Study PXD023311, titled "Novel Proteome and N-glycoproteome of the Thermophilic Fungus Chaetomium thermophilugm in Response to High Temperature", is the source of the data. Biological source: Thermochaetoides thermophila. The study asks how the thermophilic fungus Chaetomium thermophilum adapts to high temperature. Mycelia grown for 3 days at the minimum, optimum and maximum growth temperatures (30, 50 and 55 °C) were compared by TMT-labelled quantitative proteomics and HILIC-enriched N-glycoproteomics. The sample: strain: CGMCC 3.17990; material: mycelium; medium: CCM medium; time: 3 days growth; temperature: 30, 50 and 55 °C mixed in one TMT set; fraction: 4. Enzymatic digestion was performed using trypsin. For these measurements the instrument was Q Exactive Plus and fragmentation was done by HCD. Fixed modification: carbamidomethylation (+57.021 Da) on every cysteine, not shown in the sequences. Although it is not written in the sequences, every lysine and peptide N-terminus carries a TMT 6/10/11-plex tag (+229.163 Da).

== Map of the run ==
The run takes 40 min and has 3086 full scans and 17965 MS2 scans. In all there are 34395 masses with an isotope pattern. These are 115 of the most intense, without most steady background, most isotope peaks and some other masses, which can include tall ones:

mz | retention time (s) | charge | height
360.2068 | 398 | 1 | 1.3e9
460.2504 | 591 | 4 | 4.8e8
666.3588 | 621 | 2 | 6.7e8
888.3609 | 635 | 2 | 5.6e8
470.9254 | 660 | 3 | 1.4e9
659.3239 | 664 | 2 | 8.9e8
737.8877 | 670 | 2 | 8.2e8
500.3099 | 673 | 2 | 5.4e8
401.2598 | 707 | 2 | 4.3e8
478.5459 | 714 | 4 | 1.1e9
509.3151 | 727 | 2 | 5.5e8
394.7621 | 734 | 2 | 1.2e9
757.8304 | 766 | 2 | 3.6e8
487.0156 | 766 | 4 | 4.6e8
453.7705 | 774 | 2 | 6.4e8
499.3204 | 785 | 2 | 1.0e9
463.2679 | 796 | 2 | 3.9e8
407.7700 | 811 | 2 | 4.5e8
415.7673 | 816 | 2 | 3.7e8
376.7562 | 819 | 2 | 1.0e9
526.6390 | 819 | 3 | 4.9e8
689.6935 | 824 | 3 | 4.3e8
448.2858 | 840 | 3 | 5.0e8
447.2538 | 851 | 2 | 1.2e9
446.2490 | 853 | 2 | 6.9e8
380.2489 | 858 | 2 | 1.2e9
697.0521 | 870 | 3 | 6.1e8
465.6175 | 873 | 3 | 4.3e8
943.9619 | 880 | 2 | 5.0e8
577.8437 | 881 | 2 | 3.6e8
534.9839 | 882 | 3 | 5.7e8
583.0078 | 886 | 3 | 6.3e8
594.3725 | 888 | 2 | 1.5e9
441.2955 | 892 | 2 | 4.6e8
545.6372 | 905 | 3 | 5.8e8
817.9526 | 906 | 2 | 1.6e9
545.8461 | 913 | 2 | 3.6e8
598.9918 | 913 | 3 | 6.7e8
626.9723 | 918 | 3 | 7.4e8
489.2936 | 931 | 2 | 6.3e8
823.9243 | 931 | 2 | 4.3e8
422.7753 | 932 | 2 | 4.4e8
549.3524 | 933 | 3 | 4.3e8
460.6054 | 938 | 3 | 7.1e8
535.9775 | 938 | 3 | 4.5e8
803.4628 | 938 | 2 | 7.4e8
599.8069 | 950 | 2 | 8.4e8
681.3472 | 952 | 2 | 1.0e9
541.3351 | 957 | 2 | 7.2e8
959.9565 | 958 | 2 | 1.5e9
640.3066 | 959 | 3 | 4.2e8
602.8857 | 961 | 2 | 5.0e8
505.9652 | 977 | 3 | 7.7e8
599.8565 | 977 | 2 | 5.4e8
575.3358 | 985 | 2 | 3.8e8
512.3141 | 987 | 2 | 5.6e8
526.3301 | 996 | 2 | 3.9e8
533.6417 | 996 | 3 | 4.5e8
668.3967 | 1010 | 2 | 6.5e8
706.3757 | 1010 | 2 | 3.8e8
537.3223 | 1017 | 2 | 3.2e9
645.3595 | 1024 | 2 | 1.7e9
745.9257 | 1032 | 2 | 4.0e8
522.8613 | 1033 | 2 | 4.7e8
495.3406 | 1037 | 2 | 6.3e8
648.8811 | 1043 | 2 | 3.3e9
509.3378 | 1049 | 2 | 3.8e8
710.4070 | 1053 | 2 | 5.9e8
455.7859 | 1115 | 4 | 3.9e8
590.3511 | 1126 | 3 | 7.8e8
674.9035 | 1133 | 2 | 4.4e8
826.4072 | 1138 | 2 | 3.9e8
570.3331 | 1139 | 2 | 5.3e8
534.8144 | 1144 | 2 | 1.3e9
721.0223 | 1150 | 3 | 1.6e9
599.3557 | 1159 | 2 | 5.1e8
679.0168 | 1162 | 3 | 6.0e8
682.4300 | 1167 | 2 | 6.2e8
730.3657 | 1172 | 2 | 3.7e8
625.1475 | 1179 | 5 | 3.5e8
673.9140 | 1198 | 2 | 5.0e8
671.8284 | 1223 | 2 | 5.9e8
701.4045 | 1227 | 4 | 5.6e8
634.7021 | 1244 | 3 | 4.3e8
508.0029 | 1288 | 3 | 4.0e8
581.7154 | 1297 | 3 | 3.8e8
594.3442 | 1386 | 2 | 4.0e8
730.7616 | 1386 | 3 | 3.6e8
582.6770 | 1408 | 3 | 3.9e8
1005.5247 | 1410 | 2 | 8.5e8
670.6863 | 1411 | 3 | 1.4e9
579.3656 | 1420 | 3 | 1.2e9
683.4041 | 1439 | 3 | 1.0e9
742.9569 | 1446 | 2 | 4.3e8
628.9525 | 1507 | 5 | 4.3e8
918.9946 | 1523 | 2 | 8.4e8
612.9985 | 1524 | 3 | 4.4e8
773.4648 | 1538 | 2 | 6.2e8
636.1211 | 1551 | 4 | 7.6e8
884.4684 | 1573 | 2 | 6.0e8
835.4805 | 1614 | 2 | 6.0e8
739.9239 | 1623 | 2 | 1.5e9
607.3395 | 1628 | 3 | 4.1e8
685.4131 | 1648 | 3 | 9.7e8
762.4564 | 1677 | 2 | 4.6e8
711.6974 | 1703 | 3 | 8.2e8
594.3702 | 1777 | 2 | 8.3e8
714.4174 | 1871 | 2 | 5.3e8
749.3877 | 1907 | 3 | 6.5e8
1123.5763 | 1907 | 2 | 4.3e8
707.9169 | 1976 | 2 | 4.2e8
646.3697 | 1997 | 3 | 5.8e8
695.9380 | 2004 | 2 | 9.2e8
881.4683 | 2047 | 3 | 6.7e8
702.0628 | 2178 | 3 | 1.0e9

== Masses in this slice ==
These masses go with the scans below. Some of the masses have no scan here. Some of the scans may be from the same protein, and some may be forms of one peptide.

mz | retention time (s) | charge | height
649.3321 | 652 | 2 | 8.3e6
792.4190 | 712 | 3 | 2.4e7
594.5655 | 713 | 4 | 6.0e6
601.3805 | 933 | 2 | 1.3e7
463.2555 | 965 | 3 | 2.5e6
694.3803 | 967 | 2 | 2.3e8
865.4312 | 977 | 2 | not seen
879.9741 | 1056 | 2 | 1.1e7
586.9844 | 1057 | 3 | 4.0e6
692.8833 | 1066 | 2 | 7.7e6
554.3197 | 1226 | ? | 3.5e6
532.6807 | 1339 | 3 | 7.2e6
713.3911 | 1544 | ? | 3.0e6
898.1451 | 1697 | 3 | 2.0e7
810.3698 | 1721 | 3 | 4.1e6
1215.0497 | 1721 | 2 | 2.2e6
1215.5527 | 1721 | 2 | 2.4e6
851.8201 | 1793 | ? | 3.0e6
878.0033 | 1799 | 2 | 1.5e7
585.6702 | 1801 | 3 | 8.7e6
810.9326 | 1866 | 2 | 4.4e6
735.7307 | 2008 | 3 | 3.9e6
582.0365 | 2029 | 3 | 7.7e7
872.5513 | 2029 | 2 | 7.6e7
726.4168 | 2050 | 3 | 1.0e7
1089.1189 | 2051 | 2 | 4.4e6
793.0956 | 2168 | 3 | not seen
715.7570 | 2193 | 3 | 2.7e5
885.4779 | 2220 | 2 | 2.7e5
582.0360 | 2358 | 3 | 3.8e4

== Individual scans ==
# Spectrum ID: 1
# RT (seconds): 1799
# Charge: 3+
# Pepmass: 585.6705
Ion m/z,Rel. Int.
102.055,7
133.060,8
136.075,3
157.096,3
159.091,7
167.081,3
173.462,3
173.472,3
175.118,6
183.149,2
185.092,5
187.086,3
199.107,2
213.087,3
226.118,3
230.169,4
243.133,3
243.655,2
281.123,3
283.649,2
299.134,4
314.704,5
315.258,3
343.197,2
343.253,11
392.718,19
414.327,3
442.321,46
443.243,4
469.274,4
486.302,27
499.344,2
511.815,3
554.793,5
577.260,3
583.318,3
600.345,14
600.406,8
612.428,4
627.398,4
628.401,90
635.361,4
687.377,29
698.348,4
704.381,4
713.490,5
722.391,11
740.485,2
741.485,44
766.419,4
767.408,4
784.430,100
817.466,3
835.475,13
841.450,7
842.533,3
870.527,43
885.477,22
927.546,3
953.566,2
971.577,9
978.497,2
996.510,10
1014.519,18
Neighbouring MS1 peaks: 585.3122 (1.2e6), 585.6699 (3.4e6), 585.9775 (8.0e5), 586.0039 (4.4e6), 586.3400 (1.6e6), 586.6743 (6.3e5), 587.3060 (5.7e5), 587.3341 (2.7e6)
First choice: LVWIETPSNPTLR 0.99
Source protein: cystathionine gamma-lyase (CTHT_0061090, G0SF78, Chaetomium thermophilum)
Ion assignments: immonium E (102.055), internal-PS-CO (157.096), immonium W (159.091), internal-PS-H2O (167.081), y1 (175.118), internal-PS (185.092), internal-TP (199.107), whole tag (230.169), internal-IE (243.133), y4^2+ (243.655), internal-PSN-H2O (281.123), internal-PSN (299.134), a1 (315.258), b1 (343.253), y7^2+ (392.718), a2 (414.327), b2 (442.321), y8^2+ (443.243), y4-NH3 (469.274), y4 (486.302), y5-NH3 (583.318), y5 (600.345), a3 (600.406), b3 (628.401), y6 (687.377), a4 (713.490), b4 (741.485), y7-H2O (766.419), y7-NH3 (767.408), y7 (784.430), a5 (842.533), b5 (870.527), y8 (885.477), b6-H2O (953.566), b6 (971.577), y9-H2O (996.510), y9 (1014.519)

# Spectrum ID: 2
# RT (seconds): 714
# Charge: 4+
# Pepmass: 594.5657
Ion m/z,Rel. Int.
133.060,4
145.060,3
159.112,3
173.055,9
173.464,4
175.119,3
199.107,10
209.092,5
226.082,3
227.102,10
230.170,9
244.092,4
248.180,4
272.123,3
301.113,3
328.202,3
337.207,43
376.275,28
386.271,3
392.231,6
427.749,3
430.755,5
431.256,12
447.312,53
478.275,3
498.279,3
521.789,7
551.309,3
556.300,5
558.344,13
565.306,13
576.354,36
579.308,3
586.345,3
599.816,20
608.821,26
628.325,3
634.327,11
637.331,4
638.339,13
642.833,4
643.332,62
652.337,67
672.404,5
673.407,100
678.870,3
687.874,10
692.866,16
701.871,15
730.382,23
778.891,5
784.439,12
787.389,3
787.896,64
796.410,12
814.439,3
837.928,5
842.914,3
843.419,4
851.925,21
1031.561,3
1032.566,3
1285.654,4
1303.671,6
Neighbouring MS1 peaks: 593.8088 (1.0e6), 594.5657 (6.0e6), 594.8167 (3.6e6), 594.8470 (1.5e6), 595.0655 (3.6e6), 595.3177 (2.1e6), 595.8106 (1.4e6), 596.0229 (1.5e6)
First choice: RPLEETSSSSVGDQPEAK 0.99
Source protein: Putative pab1-binding protein (CTHT_0061050, G0SF74, Chaetomium thermophilum)
Ion assignments: internal-GD-CO (145.060), internal-GD (173.055), internal-PE-CO (199.107), internal-PE-H2O (209.092), internal-PE (227.102), whole tag (230.170), internal-DQ (244.092), internal-VGD (272.123), internal-GDQ (301.113), y4-H2O^2+ (328.202), y4^2+ (337.207), y1 (376.275), b1 (386.271), y5-H2O^2+ (392.231), b5^2+ (427.749), y2 (447.312), b6^2+ (478.275), b7^2+ (521.789), b8-H2O^2+ (556.300), y3-H2O (558.344), b8^2+ (565.306), y3 (576.354), b9-H2O^2+ (599.816), b9^2+ (608.821), b10-H2O^2+ (643.332), b10^2+ (652.337), y4 (673.407), b11-H2O^2+ (692.866), b11^2+ (701.871), b12^2+ (730.382), b13-H2O^2+ (778.891), y5-NH3 (784.439), b13^2+ (787.896), b14-H2O^2+ (842.914), b14-NH3^2+ (843.419), b14^2+ (851.925), b10-H2O (1285.654), b10 (1303.671)

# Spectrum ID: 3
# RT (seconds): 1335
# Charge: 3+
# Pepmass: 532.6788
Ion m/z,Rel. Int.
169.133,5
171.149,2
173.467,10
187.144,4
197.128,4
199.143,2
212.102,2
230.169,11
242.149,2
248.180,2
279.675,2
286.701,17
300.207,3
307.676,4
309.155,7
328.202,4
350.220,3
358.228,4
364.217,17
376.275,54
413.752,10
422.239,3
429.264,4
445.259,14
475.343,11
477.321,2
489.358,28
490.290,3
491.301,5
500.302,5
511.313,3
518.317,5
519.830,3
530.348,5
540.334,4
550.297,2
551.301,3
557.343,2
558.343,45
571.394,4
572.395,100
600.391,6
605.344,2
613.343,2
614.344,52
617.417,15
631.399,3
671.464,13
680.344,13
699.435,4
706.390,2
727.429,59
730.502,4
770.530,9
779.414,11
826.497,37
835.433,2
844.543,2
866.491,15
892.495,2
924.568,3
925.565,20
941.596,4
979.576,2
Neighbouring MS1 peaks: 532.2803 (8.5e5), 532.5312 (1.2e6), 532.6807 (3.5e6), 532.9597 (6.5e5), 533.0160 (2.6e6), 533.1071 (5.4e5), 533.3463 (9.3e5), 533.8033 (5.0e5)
First choice: QAANIVVVPVK 0.99
Source protein: Uncharacterized protein (CTHT_0004720, G0RXY4, Chaetomium thermophilum)
Ion assignments: internal-VP-CO (169.133), internal-VV-CO (171.149), internal-VP (197.128), internal-VV (199.143), whole tag (230.169), y3^2+ (286.701), b1 (358.228), y1 (376.275), b2 (429.264), y2 (475.343), b3 (500.302), y3 (572.395), b4 (614.344), y4 (671.464), a5 (699.435), b5 (727.429), y5 (770.530), b6 (826.497), b7 (925.565)
Looks chimeric with: QSLPPNLQIK (3+), giving b2 (445.259), y2 (489.358), b3 (558.343), y3 (617.417), y4 (730.502), y5 (844.543), b6 (866.491), y6 (941.596), b7 (979.576)

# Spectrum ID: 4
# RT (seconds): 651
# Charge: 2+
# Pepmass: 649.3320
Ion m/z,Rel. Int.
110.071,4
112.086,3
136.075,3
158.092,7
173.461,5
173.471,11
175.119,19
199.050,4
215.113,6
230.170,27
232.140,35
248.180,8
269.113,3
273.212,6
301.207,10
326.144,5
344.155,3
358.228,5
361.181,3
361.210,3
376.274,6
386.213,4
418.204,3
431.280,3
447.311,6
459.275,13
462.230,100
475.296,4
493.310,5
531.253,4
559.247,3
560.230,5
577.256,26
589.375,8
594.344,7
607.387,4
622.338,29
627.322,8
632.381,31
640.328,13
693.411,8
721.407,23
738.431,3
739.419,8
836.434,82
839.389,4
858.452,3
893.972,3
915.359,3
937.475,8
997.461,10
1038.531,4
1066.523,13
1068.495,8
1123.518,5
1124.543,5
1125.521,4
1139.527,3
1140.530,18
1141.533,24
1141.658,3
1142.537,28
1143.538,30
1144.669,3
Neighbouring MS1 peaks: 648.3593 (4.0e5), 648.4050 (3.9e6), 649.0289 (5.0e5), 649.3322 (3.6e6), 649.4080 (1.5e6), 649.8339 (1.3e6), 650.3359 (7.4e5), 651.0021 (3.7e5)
First choice: AGTYVN(deam)TEGR 0.99
Source protein: NADH-ubiquinone oxidoreductase 78 kDa subunit, mitochondrial (CTHT_0005960, G0RYA1, Chaetomium thermophilum)
Ion assignments: immonium R-NH3 (112.086), immonium Y (136.075), y1-NH3 (158.092), y1 (175.119), y2-NH3 (215.113), whole tag (230.170), y2 (232.140), a1 (273.212), b1 (301.207), y3-NH3 (344.155), b2 (358.228), y3 (361.181), a3 (431.280), b3 (459.275), y4 (462.230), y5-H2O (559.247), y5-NH3 (560.230), y5 (577.256), a4 (594.344), b4 (622.338), precursor-H2O^2+ (640.328), a5 (693.411), b5 (721.407), b6 (836.434), y7 (839.389), b7 (937.475), y9 (997.461), a8 (1038.531), b8 (1066.523)

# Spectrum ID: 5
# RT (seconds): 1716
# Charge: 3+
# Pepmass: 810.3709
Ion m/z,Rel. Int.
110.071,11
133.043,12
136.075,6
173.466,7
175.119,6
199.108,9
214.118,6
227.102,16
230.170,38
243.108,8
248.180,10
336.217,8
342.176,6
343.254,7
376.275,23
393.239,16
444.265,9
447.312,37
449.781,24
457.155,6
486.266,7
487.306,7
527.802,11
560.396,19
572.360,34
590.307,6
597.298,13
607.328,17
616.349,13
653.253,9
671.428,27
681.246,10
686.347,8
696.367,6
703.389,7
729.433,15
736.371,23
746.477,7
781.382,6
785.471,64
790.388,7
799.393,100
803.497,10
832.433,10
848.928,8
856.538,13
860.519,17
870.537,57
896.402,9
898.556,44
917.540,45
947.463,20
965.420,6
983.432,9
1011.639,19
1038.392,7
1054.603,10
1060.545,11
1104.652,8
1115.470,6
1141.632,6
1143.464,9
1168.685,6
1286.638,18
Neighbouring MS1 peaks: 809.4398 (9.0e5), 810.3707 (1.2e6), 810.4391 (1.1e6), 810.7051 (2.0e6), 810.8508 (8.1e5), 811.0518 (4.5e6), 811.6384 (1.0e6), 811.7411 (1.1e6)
First choice: DVYECSCPEIDELCAIAR 0.99
Source protein: Galactokinase (CTHT_0031320, G0S4K4, Chaetomium thermophilum)
Ion assignments: immonium C(cam) (133.043), immonium Y (136.075), y1 (175.119), whole tag (230.170), b2 (444.265), y5 (590.307), b3 (607.328), y6 (703.389), b4 (736.371), y7 (832.433), b5 (896.402), y8 (947.463), b6-H2O (965.420), b6 (983.432), y9 (1060.545), a7 (1115.470), b7 (1143.464), y11 (1286.638)

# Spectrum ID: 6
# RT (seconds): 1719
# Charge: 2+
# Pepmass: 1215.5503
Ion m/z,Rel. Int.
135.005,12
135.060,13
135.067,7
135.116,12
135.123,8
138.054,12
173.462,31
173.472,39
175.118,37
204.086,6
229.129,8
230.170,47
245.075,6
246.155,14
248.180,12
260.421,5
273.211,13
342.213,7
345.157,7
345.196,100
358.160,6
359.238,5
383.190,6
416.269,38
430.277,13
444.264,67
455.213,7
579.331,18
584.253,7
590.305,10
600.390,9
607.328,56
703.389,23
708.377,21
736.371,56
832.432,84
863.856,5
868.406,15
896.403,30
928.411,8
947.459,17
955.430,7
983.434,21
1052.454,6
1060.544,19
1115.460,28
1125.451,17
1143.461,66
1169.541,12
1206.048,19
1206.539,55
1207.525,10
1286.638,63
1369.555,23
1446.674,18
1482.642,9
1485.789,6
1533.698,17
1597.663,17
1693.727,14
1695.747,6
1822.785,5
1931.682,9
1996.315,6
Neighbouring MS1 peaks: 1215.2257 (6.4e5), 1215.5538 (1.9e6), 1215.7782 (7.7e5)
First choice: DVYECSCPEIDELCAIAR as its M+1 isotope 0.99
Source protein: Galactokinase (CTHT_0031320, G0S4K4, Chaetomium thermophilum)
Ion assignments: y1 (175.118), y2-NH3 (229.129), whole tag (230.170), internal-DE (245.075), y2 (246.155), y3-NH3 (342.213), internal-LCA (345.157), b1 (345.196), internal-EID (358.160), y3 (359.238), a2 (416.269), y4 (430.277), b2 (444.264), internal-PEID (455.213), a3 (579.331), internal-PEIDE (584.253), y5 (590.305), b3 (607.328), y6 (703.389), a4 (708.377), b4 (736.371), y7 (832.432), a5 (868.406), b5 (896.403), y8 (947.459), a6 (955.430), b6 (983.434), y9 (1060.544), a7 (1115.460), b7-H2O (1125.451), b7 (1143.461), precursor-H2O^2+ (1206.048), precursor-NH3^2+ (1206.539), y11 (1286.638), b9 (1369.555), y12 (1446.674), b10 (1482.642), y13 (1533.698), b11 (1597.663), y14 (1693.727), y15 (1822.785)

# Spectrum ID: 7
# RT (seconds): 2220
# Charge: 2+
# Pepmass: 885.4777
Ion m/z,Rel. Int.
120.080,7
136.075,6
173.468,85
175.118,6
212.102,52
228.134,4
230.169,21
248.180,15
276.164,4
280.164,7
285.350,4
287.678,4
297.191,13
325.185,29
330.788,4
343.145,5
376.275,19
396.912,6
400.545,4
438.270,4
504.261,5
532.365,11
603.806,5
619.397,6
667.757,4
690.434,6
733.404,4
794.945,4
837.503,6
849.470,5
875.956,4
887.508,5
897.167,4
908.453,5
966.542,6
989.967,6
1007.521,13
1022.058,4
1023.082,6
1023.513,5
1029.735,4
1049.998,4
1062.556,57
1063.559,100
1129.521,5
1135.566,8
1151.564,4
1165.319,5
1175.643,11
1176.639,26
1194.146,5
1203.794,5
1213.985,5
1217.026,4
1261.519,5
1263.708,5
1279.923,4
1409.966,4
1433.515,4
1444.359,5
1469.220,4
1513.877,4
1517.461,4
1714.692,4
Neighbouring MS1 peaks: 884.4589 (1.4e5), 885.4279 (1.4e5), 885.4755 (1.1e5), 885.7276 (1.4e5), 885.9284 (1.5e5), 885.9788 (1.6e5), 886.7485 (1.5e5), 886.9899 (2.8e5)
First choice: unidentified

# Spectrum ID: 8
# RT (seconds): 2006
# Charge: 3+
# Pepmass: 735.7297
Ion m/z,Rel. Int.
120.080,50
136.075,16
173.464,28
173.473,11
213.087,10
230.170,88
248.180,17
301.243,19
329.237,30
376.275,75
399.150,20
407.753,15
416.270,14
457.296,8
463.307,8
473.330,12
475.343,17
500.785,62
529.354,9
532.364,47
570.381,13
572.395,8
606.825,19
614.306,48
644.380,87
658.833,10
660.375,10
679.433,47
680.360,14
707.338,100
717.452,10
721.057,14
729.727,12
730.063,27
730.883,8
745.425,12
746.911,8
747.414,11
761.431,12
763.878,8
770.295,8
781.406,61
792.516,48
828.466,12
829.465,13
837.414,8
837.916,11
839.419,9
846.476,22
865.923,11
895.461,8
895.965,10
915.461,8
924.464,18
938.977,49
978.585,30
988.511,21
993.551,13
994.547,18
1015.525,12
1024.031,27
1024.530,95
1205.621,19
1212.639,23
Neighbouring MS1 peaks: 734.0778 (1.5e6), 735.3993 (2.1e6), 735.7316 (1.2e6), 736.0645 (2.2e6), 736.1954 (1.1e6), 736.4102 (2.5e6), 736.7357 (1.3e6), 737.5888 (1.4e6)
First choice: no peptide assigned

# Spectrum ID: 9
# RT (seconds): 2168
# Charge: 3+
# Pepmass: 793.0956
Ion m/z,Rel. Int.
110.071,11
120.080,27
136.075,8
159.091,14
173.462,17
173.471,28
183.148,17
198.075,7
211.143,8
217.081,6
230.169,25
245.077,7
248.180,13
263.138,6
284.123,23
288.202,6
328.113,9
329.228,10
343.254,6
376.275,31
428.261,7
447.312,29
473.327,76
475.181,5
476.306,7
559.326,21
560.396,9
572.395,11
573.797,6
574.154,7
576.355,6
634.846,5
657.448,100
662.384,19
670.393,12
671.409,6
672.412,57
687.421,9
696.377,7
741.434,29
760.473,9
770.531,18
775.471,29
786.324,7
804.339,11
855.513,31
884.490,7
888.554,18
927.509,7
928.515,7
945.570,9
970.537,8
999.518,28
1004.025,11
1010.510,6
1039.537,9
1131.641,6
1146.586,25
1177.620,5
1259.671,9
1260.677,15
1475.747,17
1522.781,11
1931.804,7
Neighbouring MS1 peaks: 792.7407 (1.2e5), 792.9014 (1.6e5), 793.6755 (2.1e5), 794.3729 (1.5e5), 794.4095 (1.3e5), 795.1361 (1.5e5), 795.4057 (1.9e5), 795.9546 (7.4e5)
First choice: FVWLLGADEFDPADVPK 0.99
Source protein: NADH-ubiquinone oxidoreductase 78 kDa subunit, mitochondrial (CTHT_0005960, G0RYA1, Chaetomium thermophilum)
Ion assignments: immonium F (120.080), immonium W (159.091), whole tag (230.169), internal-DPA (284.123), y1 (376.275), y6^2+ (428.261), y2 (473.327), b2 (476.306), y3 (572.395), b3 (662.384), y4-NH3 (670.393), y4 (687.421), y5-NH3 (741.434), b4 (775.471), y6 (855.513), b5 (888.554), b6 (945.570), y7 (970.537), b8 (1131.641), b9 (1260.677), b11 (1522.781)

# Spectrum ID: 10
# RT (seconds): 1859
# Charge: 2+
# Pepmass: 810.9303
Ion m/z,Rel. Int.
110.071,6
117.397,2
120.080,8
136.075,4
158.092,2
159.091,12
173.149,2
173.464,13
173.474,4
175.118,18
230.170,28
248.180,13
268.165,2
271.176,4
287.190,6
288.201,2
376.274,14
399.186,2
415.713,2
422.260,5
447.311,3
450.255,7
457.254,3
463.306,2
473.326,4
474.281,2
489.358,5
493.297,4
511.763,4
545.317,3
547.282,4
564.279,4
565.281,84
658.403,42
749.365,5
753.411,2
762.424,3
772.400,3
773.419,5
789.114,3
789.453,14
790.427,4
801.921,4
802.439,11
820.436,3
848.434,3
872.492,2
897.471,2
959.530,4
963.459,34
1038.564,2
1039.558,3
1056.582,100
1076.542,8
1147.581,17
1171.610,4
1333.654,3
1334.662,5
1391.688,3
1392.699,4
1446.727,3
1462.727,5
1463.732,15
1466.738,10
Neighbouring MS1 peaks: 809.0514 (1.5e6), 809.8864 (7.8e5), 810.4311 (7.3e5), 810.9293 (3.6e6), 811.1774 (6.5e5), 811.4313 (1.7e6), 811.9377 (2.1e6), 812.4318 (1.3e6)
First choice: GYDPSVDIAWLR 0.99
Source protein: Putative GTP-binding protein (CTHT_0052700, G0SDR3, Chaetomium thermophilum)
Ion assignments: immonium Y (136.075), y1-NH3 (158.092), immonium W (159.091), y1 (175.118), whole tag (230.170), y2-NH3 (271.176), b1 (287.190), y2 (288.201), internal-DPSV (399.186), a2 (422.260), b2 (450.255), y3-NH3 (457.254), y3 (474.281), y4 (545.317), b3 (565.281), y5 (658.403), b5 (749.365), y6 (773.419), precursor-H2O^2+ (801.921), a6 (820.436), b6 (848.434), y7 (872.492), y8 (959.530), b7 (963.459), y9-H2O (1038.564), y9-NH3 (1039.558), y9 (1056.582), b8 (1076.542), b9 (1147.581), y10 (1171.610), b10 (1333.654), y11 (1334.662), b11 (1446.727)

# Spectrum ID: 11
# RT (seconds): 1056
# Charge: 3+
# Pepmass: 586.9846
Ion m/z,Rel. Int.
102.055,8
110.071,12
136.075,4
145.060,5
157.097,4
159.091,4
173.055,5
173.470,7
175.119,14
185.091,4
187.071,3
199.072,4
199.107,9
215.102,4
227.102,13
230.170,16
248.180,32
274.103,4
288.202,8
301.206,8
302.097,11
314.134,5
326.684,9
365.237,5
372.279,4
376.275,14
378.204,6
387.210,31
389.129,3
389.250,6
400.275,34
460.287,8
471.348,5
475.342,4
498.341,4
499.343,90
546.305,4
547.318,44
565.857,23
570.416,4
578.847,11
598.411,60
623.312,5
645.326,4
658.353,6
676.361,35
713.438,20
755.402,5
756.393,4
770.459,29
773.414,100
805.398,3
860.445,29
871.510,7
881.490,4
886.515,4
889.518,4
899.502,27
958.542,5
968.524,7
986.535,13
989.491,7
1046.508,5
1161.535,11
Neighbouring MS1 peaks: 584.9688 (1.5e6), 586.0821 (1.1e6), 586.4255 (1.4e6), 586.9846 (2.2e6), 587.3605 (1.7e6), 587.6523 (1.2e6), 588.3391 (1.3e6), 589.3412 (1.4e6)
First choice: AVVVN(deam)GESPESATLR 0.99
Source protein: Uncharacterized protein (CTHT_0004720, G0RXY4, Chaetomium thermophilum)
Ion assignments: immonium E (102.055), internal-N(deam)G-CO (145.060), internal-SP-CO (157.097), internal-N(deam)G (173.055), y1 (175.119), internal-SP (185.091), internal-GE (187.071), internal-PE-CO (199.107), internal-VN(deam) (215.102), internal-PE (227.102), whole tag (230.170), internal-GES (274.103), y2 (288.202), b1 (301.206), internal-N(deam)GE (302.097), internal-ESP (314.134), a2 (372.279), y7-H2O^2+ (378.204), y7^2+ (387.210), internal-N(deam)GES (389.129), y3 (389.250), b2 (400.275), y4 (460.287), a3 (471.348), b3 (499.343), y5 (547.318), a4 (570.416), b4 (598.411), y6-H2O (658.353), y6 (676.361), b5 (713.438), y7-H2O (755.402), y7-NH3 (756.393), b6 (770.459), y7 (773.414), y8 (860.445), a7 (871.510), b7-H2O (881.490), b7 (899.502), a8 (958.542), b8-H2O (968.524), b8 (986.535), y9 (989.491), y10 (1046.508), y11 (1161.535)

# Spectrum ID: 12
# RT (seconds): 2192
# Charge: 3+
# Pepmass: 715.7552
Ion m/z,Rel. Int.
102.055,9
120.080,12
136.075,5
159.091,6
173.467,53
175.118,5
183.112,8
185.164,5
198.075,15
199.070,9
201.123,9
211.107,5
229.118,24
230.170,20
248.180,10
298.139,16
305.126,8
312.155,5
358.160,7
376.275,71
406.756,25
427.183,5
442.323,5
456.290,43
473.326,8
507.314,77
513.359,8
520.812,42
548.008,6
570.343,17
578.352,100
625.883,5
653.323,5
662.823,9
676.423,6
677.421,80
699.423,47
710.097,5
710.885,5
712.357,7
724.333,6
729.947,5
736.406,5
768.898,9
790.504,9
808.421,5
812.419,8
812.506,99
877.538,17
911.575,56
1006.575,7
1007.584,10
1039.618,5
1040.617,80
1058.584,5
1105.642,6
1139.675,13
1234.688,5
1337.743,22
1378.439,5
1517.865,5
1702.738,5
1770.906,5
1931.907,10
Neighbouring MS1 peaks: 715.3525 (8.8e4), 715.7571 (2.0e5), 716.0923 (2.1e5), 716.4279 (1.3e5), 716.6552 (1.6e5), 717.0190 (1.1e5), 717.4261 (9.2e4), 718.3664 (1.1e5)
First choice: VIAGQ(deam)LVEVESLVAMK 0.98
Source protein: NADH-ubiquinone oxidoreductase 78 kDa subunit, mitochondrial (CTHT_0005960, G0RYA1, Chaetomium thermophilum)
Ion assignments: immonium E (102.055), internal-SL-H2O (183.112), internal-SL (201.123), internal-VE-H2O (211.107), internal-VE (229.118), whole tag (230.170), internal-EVE (358.160), y1 (376.275), b2 (442.323), y2 (507.314), b3 (513.359), y3 (578.352), y4 (677.421), b5 (699.423), y5 (790.504), b6 (812.506), y6 (877.538), b7 (911.575), y7 (1006.575), b8 (1040.617), y8 (1105.642), b9 (1139.675), y9 (1234.688), b11-H2O (1337.743)

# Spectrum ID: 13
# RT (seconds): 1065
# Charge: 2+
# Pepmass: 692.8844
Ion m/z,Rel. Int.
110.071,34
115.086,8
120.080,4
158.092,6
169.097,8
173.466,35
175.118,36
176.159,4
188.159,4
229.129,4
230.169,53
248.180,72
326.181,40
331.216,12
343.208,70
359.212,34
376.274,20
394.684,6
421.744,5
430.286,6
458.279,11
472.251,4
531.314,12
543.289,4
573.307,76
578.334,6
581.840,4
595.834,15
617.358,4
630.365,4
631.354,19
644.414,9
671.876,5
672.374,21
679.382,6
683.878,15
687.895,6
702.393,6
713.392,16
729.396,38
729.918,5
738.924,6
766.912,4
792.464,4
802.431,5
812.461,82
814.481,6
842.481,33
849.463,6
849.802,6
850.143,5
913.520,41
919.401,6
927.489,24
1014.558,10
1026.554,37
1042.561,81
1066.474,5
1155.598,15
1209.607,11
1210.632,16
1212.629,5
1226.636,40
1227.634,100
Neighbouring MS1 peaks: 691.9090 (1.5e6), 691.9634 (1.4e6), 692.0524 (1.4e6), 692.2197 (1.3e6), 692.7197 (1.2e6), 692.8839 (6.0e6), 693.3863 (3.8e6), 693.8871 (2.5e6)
First choice: EVDVGLAEPAR 0.99
Source protein: Uncharacterized protein (CTHT_0025280, G0S5X6, Chaetomium thermophilum)
Ion assignments: y1-NH3 (158.092), internal-PA (169.097), y1 (175.118), y2-NH3 (229.129), whole tag (230.169), y3-NH3 (326.181), a1 (331.216), y3 (343.208), b1 (359.212), a2 (430.286), b2 (458.279), y4 (472.251), y5 (543.289), b3 (573.307), b4 (672.374), precursor-H2O^2+ (683.878), y7 (713.392), b5 (729.396), y8 (812.461), a6 (814.481), b6 (842.481), b7 (913.520), y9 (927.489), a8 (1014.558), y10 (1026.554), b8 (1042.561)

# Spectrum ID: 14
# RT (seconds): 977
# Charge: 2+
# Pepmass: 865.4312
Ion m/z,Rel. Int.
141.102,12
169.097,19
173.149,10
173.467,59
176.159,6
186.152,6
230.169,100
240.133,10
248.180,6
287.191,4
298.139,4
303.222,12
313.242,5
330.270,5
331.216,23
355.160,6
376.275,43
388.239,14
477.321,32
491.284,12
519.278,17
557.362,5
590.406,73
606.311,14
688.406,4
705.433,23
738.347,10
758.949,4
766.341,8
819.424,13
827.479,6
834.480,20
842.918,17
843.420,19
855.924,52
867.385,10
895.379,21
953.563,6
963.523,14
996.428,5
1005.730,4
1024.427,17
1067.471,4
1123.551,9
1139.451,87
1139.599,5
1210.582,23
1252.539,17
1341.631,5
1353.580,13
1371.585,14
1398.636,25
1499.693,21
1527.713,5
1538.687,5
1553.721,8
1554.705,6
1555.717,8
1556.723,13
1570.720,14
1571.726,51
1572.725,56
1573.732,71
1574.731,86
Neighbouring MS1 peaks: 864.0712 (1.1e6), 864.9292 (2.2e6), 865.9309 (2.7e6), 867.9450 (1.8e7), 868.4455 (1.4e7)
First choice: TGMSCEEDLTK as its M+1 isotope 0.99
Source protein: Ceramide very long chain fatty acid hydroxylase (CTHT_0006950, G0RYJ8, Chaetomium thermophilum)
Ion assignments: whole tag (230.169), a1 (303.222), b1 (331.216), y1 (376.275), b2 (388.239), y2 (477.321), a3 (491.284), b3 (519.278), y3 (590.406), b4 (606.311), y4-NH3 (688.406), y4 (705.433), a5 (738.347), b5 (766.341), y5 (834.480), precursor-H2O^2+ (855.924), a6 (867.385), b6 (895.379), y6 (963.523), a7 (996.428), b7 (1024.427), y7 (1123.551), b8 (1139.451), y8 (1210.582), b9 (1252.539), y9 (1341.631), b10 (1353.580), y10 (1398.636)

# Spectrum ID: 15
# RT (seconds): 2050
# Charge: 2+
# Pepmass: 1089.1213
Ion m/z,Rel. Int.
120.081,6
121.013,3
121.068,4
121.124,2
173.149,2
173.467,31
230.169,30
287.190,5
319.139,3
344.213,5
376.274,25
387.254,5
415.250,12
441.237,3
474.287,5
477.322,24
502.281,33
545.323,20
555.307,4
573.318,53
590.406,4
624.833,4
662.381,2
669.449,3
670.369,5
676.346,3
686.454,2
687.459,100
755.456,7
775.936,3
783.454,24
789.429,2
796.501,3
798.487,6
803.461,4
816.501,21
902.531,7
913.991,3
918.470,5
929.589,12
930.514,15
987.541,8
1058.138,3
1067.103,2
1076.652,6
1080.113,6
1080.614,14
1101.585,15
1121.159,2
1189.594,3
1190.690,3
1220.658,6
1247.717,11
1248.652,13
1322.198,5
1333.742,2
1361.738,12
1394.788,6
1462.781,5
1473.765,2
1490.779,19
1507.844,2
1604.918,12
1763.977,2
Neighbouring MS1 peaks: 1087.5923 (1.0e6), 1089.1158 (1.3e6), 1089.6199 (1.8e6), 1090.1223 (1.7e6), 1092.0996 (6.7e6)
First choice: GGASAPLFGNFLEPLTK 0.99
Source protein: Ceramide very long chain fatty acid hydroxylase (CTHT_0006950, G0RYJ8, Chaetomium thermophilum)
Ion assignments: immonium F (120.081), whole tag (230.169), b1 (287.190), internal-FGN (319.139), b2 (344.213), y1 (376.274), a3 (387.254), b3 (415.250), internal-EPLT (441.237), a4 (474.287), y2 (477.322), b4 (502.281), a5 (545.323), b5-H2O (555.307), b5 (573.318), y3 (590.406), y4-H2O (669.449), b6 (670.369), internal-PLFGNF (676.346), y4 (687.459), a7 (755.456), b7 (783.454), y5-H2O (798.487), y5 (816.501), a8 (902.531), y6 (929.589), b8 (930.514), b9 (987.541), y7 (1076.652), precursor-H2O^2+ (1080.113), precursor-NH3^2+ (1080.614), b10 (1101.585), y8 (1190.690), a11 (1220.658), y9 (1247.717), b11 (1248.652), a12 (1333.742), b12 (1361.738), y10 (1394.788), a13 (1462.781), b13-NH3 (1473.765), b13 (1490.779), y12 (1604.918)

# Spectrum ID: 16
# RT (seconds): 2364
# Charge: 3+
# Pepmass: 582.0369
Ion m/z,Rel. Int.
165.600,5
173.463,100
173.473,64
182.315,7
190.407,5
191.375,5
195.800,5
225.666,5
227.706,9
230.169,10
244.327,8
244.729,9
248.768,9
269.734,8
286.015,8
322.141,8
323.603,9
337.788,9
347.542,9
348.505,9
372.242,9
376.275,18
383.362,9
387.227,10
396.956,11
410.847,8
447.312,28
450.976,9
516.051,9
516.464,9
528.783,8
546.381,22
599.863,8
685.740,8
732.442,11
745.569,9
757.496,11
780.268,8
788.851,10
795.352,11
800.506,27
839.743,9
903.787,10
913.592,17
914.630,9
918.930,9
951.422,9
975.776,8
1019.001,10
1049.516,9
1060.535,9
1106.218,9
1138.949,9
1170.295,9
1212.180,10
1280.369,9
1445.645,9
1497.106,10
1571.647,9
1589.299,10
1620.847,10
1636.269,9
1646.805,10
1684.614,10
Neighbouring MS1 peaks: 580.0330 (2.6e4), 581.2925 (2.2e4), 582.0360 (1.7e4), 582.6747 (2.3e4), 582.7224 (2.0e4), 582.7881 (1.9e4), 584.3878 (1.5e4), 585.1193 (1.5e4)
First choice: ILTVSGIVDAVAK 0.99
Source protein: Putative pab1-binding protein (CTHT_0061050, G0SF74, Chaetomium thermophilum)
Ion assignments: whole tag (230.169), y1 (376.275), y2 (447.312), y3 (546.381), y5 (732.442), b6 (800.506), b7 (913.592)

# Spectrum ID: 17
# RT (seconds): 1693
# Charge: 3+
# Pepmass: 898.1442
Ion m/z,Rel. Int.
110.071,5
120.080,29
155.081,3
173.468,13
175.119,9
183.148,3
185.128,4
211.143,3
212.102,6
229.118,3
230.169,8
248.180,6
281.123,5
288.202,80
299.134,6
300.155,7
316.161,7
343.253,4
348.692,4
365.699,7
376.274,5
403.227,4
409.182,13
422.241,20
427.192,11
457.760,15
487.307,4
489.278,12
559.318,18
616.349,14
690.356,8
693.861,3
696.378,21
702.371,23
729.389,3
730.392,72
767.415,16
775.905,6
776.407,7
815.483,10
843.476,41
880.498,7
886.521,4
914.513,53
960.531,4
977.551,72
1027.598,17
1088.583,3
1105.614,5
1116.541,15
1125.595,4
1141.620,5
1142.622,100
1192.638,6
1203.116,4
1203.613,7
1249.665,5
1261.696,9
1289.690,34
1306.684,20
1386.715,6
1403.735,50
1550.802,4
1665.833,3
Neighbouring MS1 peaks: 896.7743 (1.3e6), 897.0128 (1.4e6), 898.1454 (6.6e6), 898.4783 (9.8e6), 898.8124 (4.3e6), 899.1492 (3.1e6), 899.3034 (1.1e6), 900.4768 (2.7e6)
First choice: LGSENLALDFPGGSQPLAHGVDIR 0.99
Source protein: NADH-ubiquinone oxidoreductase 78 kDa subunit, mitochondrial (CTHT_0005960, G0RYA1, Chaetomium thermophilum)
Ion assignments: immonium H (110.071), immonium F (120.080), internal-PG (155.081), y1 (175.119), internal-PL-CO (183.148), internal-LA (185.128), internal-PL (211.143), internal-PGG (212.102), internal-LD (229.118), whole tag (230.169), y2 (288.202), internal-PGGS (299.134), internal-ALD (300.155), b1 (343.253), y6^2+ (348.692), y3 (403.227), internal-HGVD (409.182), internal-PGGSQ (427.192), b3 (487.307), y9^2+ (489.278), y5 (559.318), b4 (616.349), y14-NH3^2+ (693.861), y6 (696.378), y14^2+ (702.371), b5 (730.392), y7 (767.415), y15^2+ (775.905), y15^2+ isotope (776.407), a6 (815.483), b6 (843.476), y8 (880.498), a7 (886.521), b7 (914.513), y9-NH3 (960.531), y9 (977.551), b8 (1027.598), y10-NH3 (1088.583), y10 (1105.614), b9-NH3 (1125.595), b9 (1142.622), y11 (1192.638), b22^2+ (1203.116), b22^2+ isotope (1203.613), y12 (1249.665), a10 (1261.696), b10 (1289.690), y13 (1306.684), y14-NH3 (1386.715), y14 (1403.735), y15 (1550.802), y16 (1665.833)

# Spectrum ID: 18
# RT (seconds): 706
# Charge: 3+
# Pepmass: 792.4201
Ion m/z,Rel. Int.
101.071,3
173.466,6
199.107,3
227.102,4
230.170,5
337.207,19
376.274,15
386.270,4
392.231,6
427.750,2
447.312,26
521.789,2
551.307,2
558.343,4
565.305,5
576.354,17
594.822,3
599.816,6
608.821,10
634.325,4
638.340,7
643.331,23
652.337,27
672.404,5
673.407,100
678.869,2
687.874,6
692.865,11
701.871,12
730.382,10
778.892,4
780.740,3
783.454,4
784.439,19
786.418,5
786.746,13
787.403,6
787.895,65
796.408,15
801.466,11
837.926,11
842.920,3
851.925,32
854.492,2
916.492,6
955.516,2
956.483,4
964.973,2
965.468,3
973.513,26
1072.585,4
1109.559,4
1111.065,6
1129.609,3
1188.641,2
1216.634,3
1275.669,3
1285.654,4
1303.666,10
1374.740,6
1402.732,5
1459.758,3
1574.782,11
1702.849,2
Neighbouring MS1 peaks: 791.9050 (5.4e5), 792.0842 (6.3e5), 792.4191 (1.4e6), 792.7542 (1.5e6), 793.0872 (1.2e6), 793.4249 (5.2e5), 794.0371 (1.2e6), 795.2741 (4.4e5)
Same neutral mass as scan 2, in a different charge state and at about the same time. Recurring here: that scan's b12^2+, b13^2+, b14^2+, y1, y2, y3, y4 and y4^2+.
First choice: RPLEETSSSSVGDQPEAK 0.99
Source protein: Putative pab1-binding protein (CTHT_0061050, G0SF74, Chaetomium thermophilum)
Ion assignments: immonium Q (101.071), internal-PE-CO (199.107), internal-PE (227.102), whole tag (230.170), y4^2+ (337.207), y1 (376.274), b1 (386.270), y5-H2O^2+ (392.231), b5^2+ (427.750), y2 (447.312), b7^2+ (521.789), y3-H2O (558.343), b8^2+ (565.305), y3 (576.354), b9-H2O^2+ (599.816), b9^2+ (608.821), b10-H2O^2+ (643.331), b10^2+ (652.337), y4 (673.407), b11-H2O^2+ (692.865), b11^2+ (701.871), b12^2+ (730.382), b13-H2O^2+ (778.892), y5-H2O (783.454), y5-NH3 (784.439), precursor-H2O^3+ (786.418), precursor-NH3^3+ (786.746), b13^2+ (787.895), y5 (801.466), b14-H2O^2+ (842.920), b14^2+ (851.925), b5 (854.492), y6 (916.492), y7-NH3 (956.483), b16^2+ (964.973), b16^2+ isotope (965.468), y7 (973.513), y8 (1072.585), b8 (1129.609), a9 (1188.641), b9 (1216.634), a10 (1275.669), b10-H2O (1285.654), b10 (1303.666), a11 (1374.740), b11 (1402.732), b12 (1459.758), b13 (1574.782), b14 (1702.849)

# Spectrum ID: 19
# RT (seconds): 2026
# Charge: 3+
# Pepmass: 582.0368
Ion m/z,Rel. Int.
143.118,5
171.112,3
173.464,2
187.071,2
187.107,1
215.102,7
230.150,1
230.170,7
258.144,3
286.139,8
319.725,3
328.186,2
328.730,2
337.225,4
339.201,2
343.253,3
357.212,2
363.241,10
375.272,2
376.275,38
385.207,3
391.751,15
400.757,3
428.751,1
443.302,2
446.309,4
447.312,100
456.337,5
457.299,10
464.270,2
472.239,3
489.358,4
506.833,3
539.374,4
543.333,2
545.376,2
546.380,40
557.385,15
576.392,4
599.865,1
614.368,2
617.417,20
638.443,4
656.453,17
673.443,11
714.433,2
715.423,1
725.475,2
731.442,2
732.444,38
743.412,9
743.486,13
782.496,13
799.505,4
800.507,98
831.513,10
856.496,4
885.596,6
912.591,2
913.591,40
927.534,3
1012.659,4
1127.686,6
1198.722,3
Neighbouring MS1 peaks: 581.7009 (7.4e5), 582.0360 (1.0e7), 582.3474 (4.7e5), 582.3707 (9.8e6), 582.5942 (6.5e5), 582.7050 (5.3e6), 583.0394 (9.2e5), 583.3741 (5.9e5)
The same precursor as scan 16, but 6 min earlier. Shared peaks include scan 16's b6, b7, y1, y2, y3 and y5.
First choice: ILTVSGIVDAVAK 0.99
Source protein: Putative pab1-binding protein (CTHT_0061050, G0SF74, Chaetomium thermophilum)
Ion assignments: internal-GI-CO (143.118), internal-GI (171.112), internal-DA (187.071), internal-VS (187.107), internal-VD (215.102), whole tag (230.170), internal-SGI (258.144), internal-VDA (286.139), internal-IVD (328.186), b1 (343.253), internal-VSGI (357.212), y1 (376.275), internal-GIVD (385.207), y2 (447.312), b2 (456.337), b3-H2O (539.374), y3 (546.380), b3 (557.385), y4 (617.417), b4-H2O (638.443), b4 (656.453), y5-H2O (714.433), y5-NH3 (715.423), b5-H2O (725.475), y5 (732.444), b5 (743.486), b6-H2O (782.496), b6 (800.507), y6 (831.513), a7 (885.596), b7 (913.591), b8 (1012.659), b9 (1127.686), b10 (1198.722)

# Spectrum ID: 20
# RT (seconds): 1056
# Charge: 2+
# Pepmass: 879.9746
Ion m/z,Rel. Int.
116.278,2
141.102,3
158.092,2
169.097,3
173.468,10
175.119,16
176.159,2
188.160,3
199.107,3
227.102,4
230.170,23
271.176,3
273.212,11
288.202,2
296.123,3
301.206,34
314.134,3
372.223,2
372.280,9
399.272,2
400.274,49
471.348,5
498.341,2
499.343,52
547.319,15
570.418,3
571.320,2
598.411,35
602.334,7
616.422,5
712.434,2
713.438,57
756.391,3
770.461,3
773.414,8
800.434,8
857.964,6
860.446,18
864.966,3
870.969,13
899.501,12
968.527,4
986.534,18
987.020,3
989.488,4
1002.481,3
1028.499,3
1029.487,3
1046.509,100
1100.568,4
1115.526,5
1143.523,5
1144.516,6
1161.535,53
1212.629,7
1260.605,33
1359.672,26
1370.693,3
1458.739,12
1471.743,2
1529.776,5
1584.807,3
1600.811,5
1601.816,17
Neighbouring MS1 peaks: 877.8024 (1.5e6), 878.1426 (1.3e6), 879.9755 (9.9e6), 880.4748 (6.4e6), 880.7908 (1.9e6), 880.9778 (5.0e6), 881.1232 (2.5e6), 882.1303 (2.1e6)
Same neutral mass as scan 11, at another charge and at about the same time. Shared peaks include that scan's y1, y2, y5, y7, y8, y9, y10 and y11.
First choice: AVVVN(deam)GESPESATLR 0.99
Source protein: Uncharacterized protein (CTHT_0004720, G0RXY4, Chaetomium thermophilum)
Ion assignments: y1-NH3 (158.092), y1 (175.119), internal-PE-CO (199.107), internal-PE (227.102), whole tag (230.170), y2-NH3 (271.176), a1 (273.212), y2 (288.202), internal-ESP-H2O (296.123), b1 (301.206), internal-ESP (314.134), y3-NH3 (372.223), a2 (372.280), b2 (400.274), a3 (471.348), b3 (499.343), y5 (547.319), a4 (570.418), b4 (598.411), b5 (713.438), y7-NH3 (756.391), b6 (770.461), y7 (773.414), y8 (860.446), precursor-H2O^2+ (870.969), b7 (899.501), b8-H2O (968.527), b8 (986.534), y9 (989.488), y10-H2O (1028.499), y10-NH3 (1029.487), y10 (1046.509), y11-H2O (1143.523), y11-NH3 (1144.516), y11 (1161.535), b10 (1212.629), y12 (1260.605), y13 (1359.672), b12 (1370.693), y14 (1458.739), b13 (1471.743)

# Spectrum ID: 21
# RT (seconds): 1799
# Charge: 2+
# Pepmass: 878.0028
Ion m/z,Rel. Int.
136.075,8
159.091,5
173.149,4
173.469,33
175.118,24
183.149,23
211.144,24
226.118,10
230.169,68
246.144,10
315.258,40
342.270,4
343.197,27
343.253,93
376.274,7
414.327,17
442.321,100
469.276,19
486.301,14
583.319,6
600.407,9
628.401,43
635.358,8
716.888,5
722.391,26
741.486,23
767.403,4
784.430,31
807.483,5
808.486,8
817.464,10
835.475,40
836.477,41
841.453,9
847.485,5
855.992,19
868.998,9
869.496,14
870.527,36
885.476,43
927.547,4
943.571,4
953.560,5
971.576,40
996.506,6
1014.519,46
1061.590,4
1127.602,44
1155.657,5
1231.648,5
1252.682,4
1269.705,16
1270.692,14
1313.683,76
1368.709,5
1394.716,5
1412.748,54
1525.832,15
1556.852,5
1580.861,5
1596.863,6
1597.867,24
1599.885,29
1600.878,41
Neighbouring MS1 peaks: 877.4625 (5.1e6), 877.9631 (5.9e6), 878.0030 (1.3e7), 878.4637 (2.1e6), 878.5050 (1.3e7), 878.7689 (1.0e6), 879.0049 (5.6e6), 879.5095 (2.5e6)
Same neutral mass as scan 1, at another charge and at about the same time. The peaks in common include that scan's b4, b5, b6, y1, y4, y7, y8 and y9.
First choice: LVWIETPSNPTLR 0.99
Source protein: cystathionine gamma-lyase (CTHT_0061090, G0SF78, Chaetomium thermophilum)
Ion assignments: immonium W (159.091), y1 (175.118), whole tag (230.169), a1 (315.258), b1 (343.253), a2 (414.327), b2 (442.321), y4-NH3 (469.276), y4 (486.301), y5-NH3 (583.319), a3 (600.407), b3 (628.401), b4 (741.486), y7-NH3 (767.403), y7 (784.430), precursor-H2O^2+ (868.998), precursor-NH3^2+ (869.496), b5 (870.527), y8 (885.476), b6-H2O (953.560), b6 (971.576), y9-H2O (996.506), y9 (1014.519), y10 (1127.602), b8 (1155.657), b9-NH3 (1252.682), b9 (1269.705), y11 (1313.683), y12 (1412.748)

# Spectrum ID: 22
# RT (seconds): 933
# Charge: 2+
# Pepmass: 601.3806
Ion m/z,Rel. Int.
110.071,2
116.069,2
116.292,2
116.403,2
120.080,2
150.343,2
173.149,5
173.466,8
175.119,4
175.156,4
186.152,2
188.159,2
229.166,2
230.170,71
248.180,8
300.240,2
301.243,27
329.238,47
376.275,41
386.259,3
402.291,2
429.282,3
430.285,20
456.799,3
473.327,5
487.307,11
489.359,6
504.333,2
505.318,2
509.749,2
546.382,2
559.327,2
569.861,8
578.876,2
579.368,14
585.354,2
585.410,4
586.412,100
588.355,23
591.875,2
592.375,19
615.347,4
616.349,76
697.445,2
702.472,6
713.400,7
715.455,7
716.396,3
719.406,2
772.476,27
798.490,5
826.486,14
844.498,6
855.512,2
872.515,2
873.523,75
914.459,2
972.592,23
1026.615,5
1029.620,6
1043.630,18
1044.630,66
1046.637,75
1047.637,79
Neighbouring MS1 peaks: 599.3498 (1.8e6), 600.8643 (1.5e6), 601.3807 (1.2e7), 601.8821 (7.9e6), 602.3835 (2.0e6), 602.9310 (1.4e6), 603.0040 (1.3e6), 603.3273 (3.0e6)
First choice: VTGEPLK 0.99
Source protein: NADH-ubiquinone oxidoreductase 78 kDa subunit, mitochondrial (CTHT_0005960, G0RYA1, Chaetomium thermophilum)
Ion assignments: whole tag (230.170), a1 (301.243), b1 (329.238), y1 (376.275), a2 (402.291), b2 (430.285), b3 (487.307), y2 (489.359), y3 (586.412), a4 (588.355), precursor-H2O^2+ (592.375), b4 (616.349), y4-H2O (697.445), b5 (713.400), y4 (715.455), y5 (772.476), a6 (798.490), b6 (826.486), y6-H2O (855.512), y6 (873.523)

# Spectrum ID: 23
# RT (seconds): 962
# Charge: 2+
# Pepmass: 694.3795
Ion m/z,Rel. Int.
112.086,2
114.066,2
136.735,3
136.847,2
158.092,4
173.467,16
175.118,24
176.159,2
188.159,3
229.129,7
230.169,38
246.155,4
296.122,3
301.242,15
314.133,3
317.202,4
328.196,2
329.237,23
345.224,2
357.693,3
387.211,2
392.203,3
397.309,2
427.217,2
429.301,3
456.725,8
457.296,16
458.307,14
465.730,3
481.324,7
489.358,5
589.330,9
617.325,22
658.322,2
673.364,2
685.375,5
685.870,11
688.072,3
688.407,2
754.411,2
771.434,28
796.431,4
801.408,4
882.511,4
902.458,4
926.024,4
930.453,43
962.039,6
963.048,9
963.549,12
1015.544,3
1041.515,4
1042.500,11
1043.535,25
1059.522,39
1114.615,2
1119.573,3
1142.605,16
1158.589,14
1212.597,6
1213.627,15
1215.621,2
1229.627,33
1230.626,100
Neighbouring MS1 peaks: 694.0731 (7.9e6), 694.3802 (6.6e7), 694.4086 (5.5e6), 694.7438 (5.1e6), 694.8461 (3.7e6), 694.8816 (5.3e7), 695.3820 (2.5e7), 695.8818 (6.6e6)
First choice: VQCPSELVAR 0.99
Source protein: Cellulase (CTHT_0045500, G0S9D9, Chaetomium thermophilum)
Ion assignments: immonium R-NH3 (112.086), y1-NH3 (158.092), y1 (175.118), y2-NH3 (229.129), whole tag (230.169), y2 (246.155), internal-PSE-H2O (296.122), a1 (301.242), internal-PSE (314.133), y3-NH3 (328.196), b1 (329.237), y3 (345.224), internal-PSEL (427.217), a2 (429.301), b2 (457.296), y4 (458.307), a3 (589.330), b3 (617.325), precursor-H2O^2+ (685.375), precursor-NH3^2+ (685.870), y7-NH3 (754.411), y7 (771.434), b5 (801.408), a6 (902.458), b6 (930.453), a7 (1015.544), y9-H2O (1041.515), y9-NH3 (1042.500), b7 (1043.535), y9 (1059.522), a8 (1114.615), b8 (1142.605)

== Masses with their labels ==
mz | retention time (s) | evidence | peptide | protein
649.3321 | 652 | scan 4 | AGTYVN(deam)TEGR | NADH-ubiquinone oxidoreductase 78 kDa subunit, mitochondrial (G0RYA1)
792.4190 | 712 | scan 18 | RPLEETSSSSVGDQPEAK | Putative pab1-binding protein (G0SF74)
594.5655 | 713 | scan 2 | RPLEETSSSSVGDQPEAK | Putative pab1-binding protein (G0SF74)
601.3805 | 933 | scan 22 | VTGEPLK | NADH-ubiquinone oxidoreductase 78 kDa subunit, mitochondrial (G0RYA1)
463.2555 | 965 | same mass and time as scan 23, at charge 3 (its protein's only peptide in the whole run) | VQCPSELVAR | Cellulase (G0S9D9) (rests on one peptide)
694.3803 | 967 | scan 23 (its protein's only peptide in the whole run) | VQCPSELVAR | Cellulase (G0S9D9) (rests on one peptide)
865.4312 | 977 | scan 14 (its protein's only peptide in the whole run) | TGMSCEEDLTK as its M+1 isotope | Ceramide very long chain fatty acid hydroxylase (G0RYJ8) (rests on one peptide)
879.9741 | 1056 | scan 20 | AVVVN(deam)GESPESATLR | Uncharacterized protein (G0RXY4)
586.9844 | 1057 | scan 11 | AVVVN(deam)GESPESATLR | Uncharacterized protein (G0RXY4)
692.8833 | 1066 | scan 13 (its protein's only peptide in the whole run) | EVDVGLAEPAR | Uncharacterized protein (G0S5X6) (rests on one peptide)
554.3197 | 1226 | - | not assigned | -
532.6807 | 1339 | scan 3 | QAANIVVVPVK | Uncharacterized protein (G0RXY4)
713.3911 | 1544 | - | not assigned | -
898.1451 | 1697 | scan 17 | LGSENLALDFPGGSQPLAHGVDIR | NADH-ubiquinone oxidoreductase 78 kDa subunit, mitochondrial (G0RYA1)
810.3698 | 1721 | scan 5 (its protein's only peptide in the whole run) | DVYECSCPEIDELCAIAR | Galactokinase (G0S4K4) (rests on one peptide)
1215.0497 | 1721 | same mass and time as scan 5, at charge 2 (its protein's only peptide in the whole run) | DVYECSCPEIDELCAIAR | Galactokinase (G0S4K4) (rests on one peptide)
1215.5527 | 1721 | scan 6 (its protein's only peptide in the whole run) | DVYECSCPEIDELCAIAR as its M+1 isotope | Galactokinase (G0S4K4) (rests on one peptide)
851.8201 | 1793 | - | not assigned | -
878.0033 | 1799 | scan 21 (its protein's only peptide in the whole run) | LVWIETPSNPTLR | cystathionine gamma-lyase (G0SF78) (rests on one peptide)
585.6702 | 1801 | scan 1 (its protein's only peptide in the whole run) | LVWIETPSNPTLR | cystathionine gamma-lyase (G0SF78) (rests on one peptide)
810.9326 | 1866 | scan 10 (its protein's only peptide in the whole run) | GYDPSVDIAWLR | Putative GTP-binding protein (G0SDR3) (rests on one peptide)
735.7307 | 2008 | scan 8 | not assigned | -
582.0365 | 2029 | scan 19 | ILTVSGIVDAVAK | Putative pab1-binding protein (G0SF74)
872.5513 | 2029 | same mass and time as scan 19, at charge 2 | ILTVSGIVDAVAK | Putative pab1-binding protein (G0SF74)
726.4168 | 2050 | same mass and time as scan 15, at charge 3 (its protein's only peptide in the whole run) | GGASAPLFGNFLEPLTK | Ceramide very long chain fatty acid hydroxylase (G0RYJ8) (rests on one peptide)
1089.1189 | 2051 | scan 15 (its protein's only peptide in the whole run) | GGASAPLFGNFLEPLTK | Ceramide very long chain fatty acid hydroxylase (G0RYJ8) (rests on one peptide)
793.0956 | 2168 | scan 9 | FVWLLGADEFDPADVPK | NADH-ubiquinone oxidoreductase 78 kDa subunit, mitochondrial (G0RYA1)
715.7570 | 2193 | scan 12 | VIAGQ(deam)LVEVESLVAMK | NADH-ubiquinone oxidoreductase 78 kDa subunit, mitochondrial (G0RYA1)
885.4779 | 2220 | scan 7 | not assigned | -
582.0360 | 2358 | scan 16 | ILTVSGIVDAVAK | Putative pab1-binding protein (G0SF74)

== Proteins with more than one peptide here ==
- Scans 2, 16, 18 and 19: 2 peptides of Putative pab1-binding protein (CTHT_0061050, G0SF74, Chaetomium thermophilum). These scans cover residues 13-30 and 171-183 of its 484 residues.
- Scans 3, 11 and 20: 2 peptides of Uncharacterized protein (CTHT_0004720, G0RXY4, Chaetomium thermophilum). These scans cover residues 7-21 and 109-119 of its 194 residues.
- Scans 4, 9, 12, 17 and 22: 5 peptides of NADH-ubiquinone oxidoreductase 78 kDa subunit, mitochondrial (CTHT_0005960, G0RYA1, Chaetomium thermophilum). These scans cover residues 353-368, 374-397, 556-572, 603-612 and 691-697 of its 750 residues.
- Scans 14 and 15: 2 peptides of Ceramide very long chain fatty acid hydroxylase (CTHT_0006950, G0RYJ8, Chaetomium thermophilum). These scans cover residues 106-116 and 162-178 of its 368 residues.